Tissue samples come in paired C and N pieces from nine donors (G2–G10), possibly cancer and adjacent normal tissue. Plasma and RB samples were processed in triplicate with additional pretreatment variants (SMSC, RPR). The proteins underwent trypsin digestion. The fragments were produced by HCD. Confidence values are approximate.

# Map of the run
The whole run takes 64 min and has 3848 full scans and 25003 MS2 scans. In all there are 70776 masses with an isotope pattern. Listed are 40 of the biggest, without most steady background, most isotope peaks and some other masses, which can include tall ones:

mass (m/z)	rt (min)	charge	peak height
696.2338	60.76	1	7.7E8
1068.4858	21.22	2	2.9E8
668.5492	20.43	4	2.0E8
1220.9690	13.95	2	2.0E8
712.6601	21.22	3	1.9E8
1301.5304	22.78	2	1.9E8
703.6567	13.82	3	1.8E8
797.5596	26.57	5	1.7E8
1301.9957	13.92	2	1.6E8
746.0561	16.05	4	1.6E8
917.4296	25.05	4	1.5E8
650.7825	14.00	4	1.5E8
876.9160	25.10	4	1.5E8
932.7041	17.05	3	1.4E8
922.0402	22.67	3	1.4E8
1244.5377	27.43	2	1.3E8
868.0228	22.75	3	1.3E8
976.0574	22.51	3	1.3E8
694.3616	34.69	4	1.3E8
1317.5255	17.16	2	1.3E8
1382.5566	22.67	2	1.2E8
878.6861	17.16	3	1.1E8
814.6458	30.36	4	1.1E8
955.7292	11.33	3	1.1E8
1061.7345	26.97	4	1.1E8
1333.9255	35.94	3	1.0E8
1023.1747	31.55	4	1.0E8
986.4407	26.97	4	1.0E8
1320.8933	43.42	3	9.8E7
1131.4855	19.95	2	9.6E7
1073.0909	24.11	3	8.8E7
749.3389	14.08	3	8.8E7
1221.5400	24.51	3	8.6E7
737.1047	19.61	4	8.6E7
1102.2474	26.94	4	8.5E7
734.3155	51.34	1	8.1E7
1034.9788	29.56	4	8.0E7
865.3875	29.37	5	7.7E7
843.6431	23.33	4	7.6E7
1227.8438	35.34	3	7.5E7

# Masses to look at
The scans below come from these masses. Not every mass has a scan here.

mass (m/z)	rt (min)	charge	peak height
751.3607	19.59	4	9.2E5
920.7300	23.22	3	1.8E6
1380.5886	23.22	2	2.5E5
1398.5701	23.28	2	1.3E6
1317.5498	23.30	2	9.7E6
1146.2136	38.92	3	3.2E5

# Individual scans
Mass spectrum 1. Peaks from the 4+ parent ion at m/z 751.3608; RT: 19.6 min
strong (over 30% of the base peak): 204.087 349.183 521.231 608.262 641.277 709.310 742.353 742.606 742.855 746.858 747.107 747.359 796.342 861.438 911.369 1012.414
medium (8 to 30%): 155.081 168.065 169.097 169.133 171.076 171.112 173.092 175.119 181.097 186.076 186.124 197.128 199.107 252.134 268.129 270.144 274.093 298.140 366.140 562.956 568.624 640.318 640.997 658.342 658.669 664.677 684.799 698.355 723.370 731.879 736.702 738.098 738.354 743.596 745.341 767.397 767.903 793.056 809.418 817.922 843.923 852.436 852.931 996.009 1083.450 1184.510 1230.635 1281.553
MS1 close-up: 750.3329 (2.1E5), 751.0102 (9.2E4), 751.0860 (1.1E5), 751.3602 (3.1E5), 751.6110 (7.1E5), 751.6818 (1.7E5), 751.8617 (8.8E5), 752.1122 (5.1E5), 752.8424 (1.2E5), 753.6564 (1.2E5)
Interpreted peaks: [(175.119, "y1 +R"), (349.183, "y3 +SS"), (521.231, "y5 +GD"), (608.262, "y6 +S"), (709.310, "y7 +T"), (796.342, "y8 +S"), (911.369, "y9 +D"), (1012.414, "y10 +T"), (1083.450, "y11 +A"), (1184.510, "y12 +T"), (1281.553, "y13 +P"), (641.277, "y13(2+)"), (684.799, "y14(2+) +S"), (731.879, "b13(2+)"), (767.397, "b14(2+) +A"), (817.922, "b15(2+) +T"), (861.438, "b16(2+) +S"), (996.009, "b19(2+) +PTA"), (723.370, "b13-NH3(2+)"), (852.436, "b16-H2O(2+)"), (852.931, "b16-NH3(2+)"), (746.858, "p-H2O(4+)"), (747.107, "p-NH3(4+)"), (155.081, "int. AT-H2O"), (169.097, "int. PA"), (169.133, "int. PV-CO"), (171.112, "int. VA"), (173.092, "int. AT"), (181.097, "int. TP-H2O"), (197.128, "int. PV"), (199.107, "int. TP"), (252.134, "int. PTA-H2O"), (270.144, "int. PTA"), (298.140, "int. PAE"), (747.359, "p-NH3(4+) iso1"), (767.903, "b14(2+) iso1")]
Candidate sequences:
1. QEKPAEK(+57.02)PAETPVATSPTATDSTSGDSSR (0.20)
2. QEK(+57.02)PAEKPAETPVATSPTATDSTSGDSSR (0.20)
3. QE(+57.02)KPAEKPAETPVATSPTATDSTSGDSSR (0.10)
4. QEKPAEKPAE(+57.02)TPVATSPTATDSTSGDSSR (0.10)

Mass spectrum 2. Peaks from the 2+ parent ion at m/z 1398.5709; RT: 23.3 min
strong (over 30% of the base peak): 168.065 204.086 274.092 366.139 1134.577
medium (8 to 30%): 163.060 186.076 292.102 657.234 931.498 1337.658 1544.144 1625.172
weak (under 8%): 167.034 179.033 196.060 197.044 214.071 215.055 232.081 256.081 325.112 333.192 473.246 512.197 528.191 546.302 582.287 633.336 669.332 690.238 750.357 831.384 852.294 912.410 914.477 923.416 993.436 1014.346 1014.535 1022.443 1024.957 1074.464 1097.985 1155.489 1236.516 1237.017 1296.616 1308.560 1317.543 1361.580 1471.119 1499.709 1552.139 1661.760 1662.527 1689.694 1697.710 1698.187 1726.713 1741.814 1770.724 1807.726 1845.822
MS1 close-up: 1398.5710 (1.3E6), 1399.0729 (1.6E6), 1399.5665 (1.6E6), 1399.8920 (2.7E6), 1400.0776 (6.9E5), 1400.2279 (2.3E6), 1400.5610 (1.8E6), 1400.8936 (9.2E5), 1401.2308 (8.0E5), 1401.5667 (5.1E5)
Interpreted peaks: [(333.192, "y2 +WK"), (546.302, "y5 +GGV"), (633.336, "y6 +S"), (582.287, "b7-NH3"), (168.065, "oxonium HexNAc-2H2O"), (186.076, "oxonium HexNAc-H2O"), (204.086, "oxonium HexNAc"), (366.139, "oxonium HexHexNAc"), (528.191, "oxonium Hex2HexNAc"), (669.332, "Y2(2+)"), (750.357, "Y3(2+)"), (831.384, "Y4(2+)"), (912.410, "Y5(2+)"), (931.498, "Y0"), (1134.577, "Y1"), (1337.658, "Y2"), (1499.709, "Y3"), (1661.760, "Y4")]
Candidate sequences:
1. ANLSGGVWK with an N-glycan of about 1865 Da, composition not settled (0.90)

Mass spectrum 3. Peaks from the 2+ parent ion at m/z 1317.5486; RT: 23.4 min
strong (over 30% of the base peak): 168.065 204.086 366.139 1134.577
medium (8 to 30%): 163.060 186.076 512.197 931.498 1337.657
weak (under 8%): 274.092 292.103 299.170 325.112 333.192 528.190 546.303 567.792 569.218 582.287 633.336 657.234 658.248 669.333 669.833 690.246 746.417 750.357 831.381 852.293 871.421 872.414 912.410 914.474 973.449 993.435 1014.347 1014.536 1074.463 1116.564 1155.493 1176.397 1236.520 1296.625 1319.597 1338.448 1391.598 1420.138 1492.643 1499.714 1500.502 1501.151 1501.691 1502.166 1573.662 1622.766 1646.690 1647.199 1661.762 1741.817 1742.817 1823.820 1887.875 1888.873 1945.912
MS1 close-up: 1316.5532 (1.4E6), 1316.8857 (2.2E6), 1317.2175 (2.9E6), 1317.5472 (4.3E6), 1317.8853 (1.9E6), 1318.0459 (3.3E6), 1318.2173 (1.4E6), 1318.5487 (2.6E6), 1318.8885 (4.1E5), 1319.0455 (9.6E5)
Interpreted peaks: [(333.192, "y2 +WK"), (546.303, "y5 +GGV"), (633.336, "y6 +S"), (746.417, "y7 +L"), (299.170, "b3 +ANL"), (582.287, "b7-NH3"), (168.065, "oxonium HexNAc-2H2O"), (186.076, "oxonium HexNAc-H2O"), (204.086, "oxonium HexNAc"), (366.139, "oxonium HexHexNAc"), (528.190, "oxonium Hex2HexNAc"), (567.792, "Y1(2+)"), (669.333, "Y2(2+)"), (750.357, "Y3(2+)"), (831.381, "Y4(2+)"), (912.410, "Y5(2+)"), (931.498, "Y0"), (1134.577, "Y1"), (1337.657, "Y2"), (1499.714, "Y3"), (1661.762, "Y4"), (1823.820, "Y5"), (669.833, "Y2(2+) iso1")]
Candidate sequences:
1. ANLSGGVWK plus an N-glycan near 1703 Da; its composition is open (0.90)

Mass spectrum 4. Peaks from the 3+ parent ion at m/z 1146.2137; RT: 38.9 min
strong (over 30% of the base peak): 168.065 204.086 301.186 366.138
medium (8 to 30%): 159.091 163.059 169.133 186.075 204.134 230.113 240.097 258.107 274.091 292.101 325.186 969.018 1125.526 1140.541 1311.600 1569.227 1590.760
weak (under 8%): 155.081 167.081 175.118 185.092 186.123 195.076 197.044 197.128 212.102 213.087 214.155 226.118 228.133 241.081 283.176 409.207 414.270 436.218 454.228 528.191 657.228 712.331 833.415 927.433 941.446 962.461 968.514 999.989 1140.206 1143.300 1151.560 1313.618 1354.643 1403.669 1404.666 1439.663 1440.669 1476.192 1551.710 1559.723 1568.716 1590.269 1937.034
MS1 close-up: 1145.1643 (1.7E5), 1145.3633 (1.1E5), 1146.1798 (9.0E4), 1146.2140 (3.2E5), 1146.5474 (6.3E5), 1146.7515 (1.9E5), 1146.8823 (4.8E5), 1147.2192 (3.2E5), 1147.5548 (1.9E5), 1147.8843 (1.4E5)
Interpreted peaks: [(204.134, "y2 +GK"), (301.186, "y3 +P"), (414.270, "y4 +I"), (833.415, "y8"), (962.461, "y9 +E"), (1125.526, "y10 +Y"), (1311.600, "y11 +W"), (1439.663, "y12 +Q"), (1354.643, "y24(2+)"), (1590.269, "y28(2+)"), (258.107, "b2 +QE"), (454.228, "b4 +PV"), (1568.716, "b27(2+)"), (186.123, "y2-H2O"), (283.176, "y3-H2O"), (240.097, "b2-H2O"), (241.081, "b2-NH3"), (436.218, "b4-H2O"), (712.331, "b6-NH3"), (941.446, "b17-NH3(2+)"), (1559.723, "b27-H2O(2+)"), (230.113, "a2"), (1140.206, "p-H2O(3+)"), (1140.541, "p-NH3(3+)"), (228.133, "int. IGG"), (325.186, "int. PVQ"), (159.091, "imm W"), (1440.669, "y12 iso1"), (1569.227, "b27(2+) iso1"), (1590.760, "y28(2+) iso1")]
Candidate sequences:
1. QEPVQFGEIGGHTQINYVQWYEC(+57.02)GTTIPGK (0.90)

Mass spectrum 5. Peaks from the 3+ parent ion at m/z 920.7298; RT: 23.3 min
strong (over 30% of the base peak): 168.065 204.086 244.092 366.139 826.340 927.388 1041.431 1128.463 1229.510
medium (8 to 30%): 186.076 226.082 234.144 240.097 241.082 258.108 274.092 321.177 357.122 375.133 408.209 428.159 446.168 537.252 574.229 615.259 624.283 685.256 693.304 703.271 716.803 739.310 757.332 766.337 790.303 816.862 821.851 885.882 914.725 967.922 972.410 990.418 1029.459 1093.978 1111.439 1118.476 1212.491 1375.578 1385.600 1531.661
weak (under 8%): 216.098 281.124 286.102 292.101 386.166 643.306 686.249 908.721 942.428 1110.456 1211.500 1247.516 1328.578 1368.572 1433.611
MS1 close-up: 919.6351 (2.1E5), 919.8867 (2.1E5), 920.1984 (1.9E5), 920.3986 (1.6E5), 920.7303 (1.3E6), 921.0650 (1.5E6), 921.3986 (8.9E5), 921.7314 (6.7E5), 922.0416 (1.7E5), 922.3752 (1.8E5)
Interpreted peaks: [(234.144, "y2 +SK"), (321.177, "y3 +S"), (408.209, "y4 +S"), (537.252, "y5 +E"), (624.283, "y6 +S"), (739.310, "y7 +D"), (826.340, "y8 +S"), (927.388, "y9 +T"), (1041.431, "y10 +N"), (1128.463, "y11 +S"), (1229.510, "y12 +T"), (615.259, "y12(2+)"), (1328.578, "y13 +V"), (1385.600, "y14 +G"), (693.304, "y14(2+)"), (757.332, "y15(2+) +Q"), (821.851, "y16(2+) +E"), (885.882, "y17(2+) +Q"), (942.428, "y18(2+) +I"), (1029.459, "y20(2+) +SS"), (1093.978, "y21(2+) +E"), (244.092, "b2 +EN"), (375.133, "b3 +M"), (446.168, "b4 +A"), (574.229, "b5 +Q"), (703.271, "b6 +E"), (790.303, "b7 +S"), (990.418, "b9 +SI"), (1118.476, "b10 +Q"), (1247.516, "b11 +E"), (1375.578, "b12 +Q"), (1531.661, "b14 +GV"), (1110.456, "y11-H2O"), (1111.439, "y11-NH3"), (1211.500, "y12-H2O"), (1212.491, "y12-NH3"), (1368.572, "y14-NH3"), (226.082, "b2-H2O"), (357.122, "b3-H2O"), (428.159, "b4-H2O"), (685.256, "b6-H2O"), (686.249, "b6-NH3"), (972.410, "b9-H2O"), (216.098, "a2"), (914.725, "p-H2O(3+)"), (240.097, "int. QE-H2O"), (258.108, "int. QE"), (386.166, "int. QEQ")]
Candidate sequences:
1. ENMAQESSIQEQGVTSNTSDSESSSK (0.99)

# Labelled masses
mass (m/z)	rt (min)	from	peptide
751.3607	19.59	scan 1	QEKPAEK(+57.02)PAETPVATSPTATDSTSGDSSR (only a guess)
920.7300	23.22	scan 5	ENMAQESSIQEQGVTSNTSDSESSSK
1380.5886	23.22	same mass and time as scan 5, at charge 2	ENMAQESSIQEQGVTSNTSDSESSSK
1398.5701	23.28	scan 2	ANLSGGVWK plus an N-glycan near 1865 Da; its composition is open
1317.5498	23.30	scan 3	ANLSGGVWK with an N-glycan of about 1703 Da, composition not settled
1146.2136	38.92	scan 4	QEPVQFGEIGGHTQINYVQWYEC(+57.02)GTTIPGK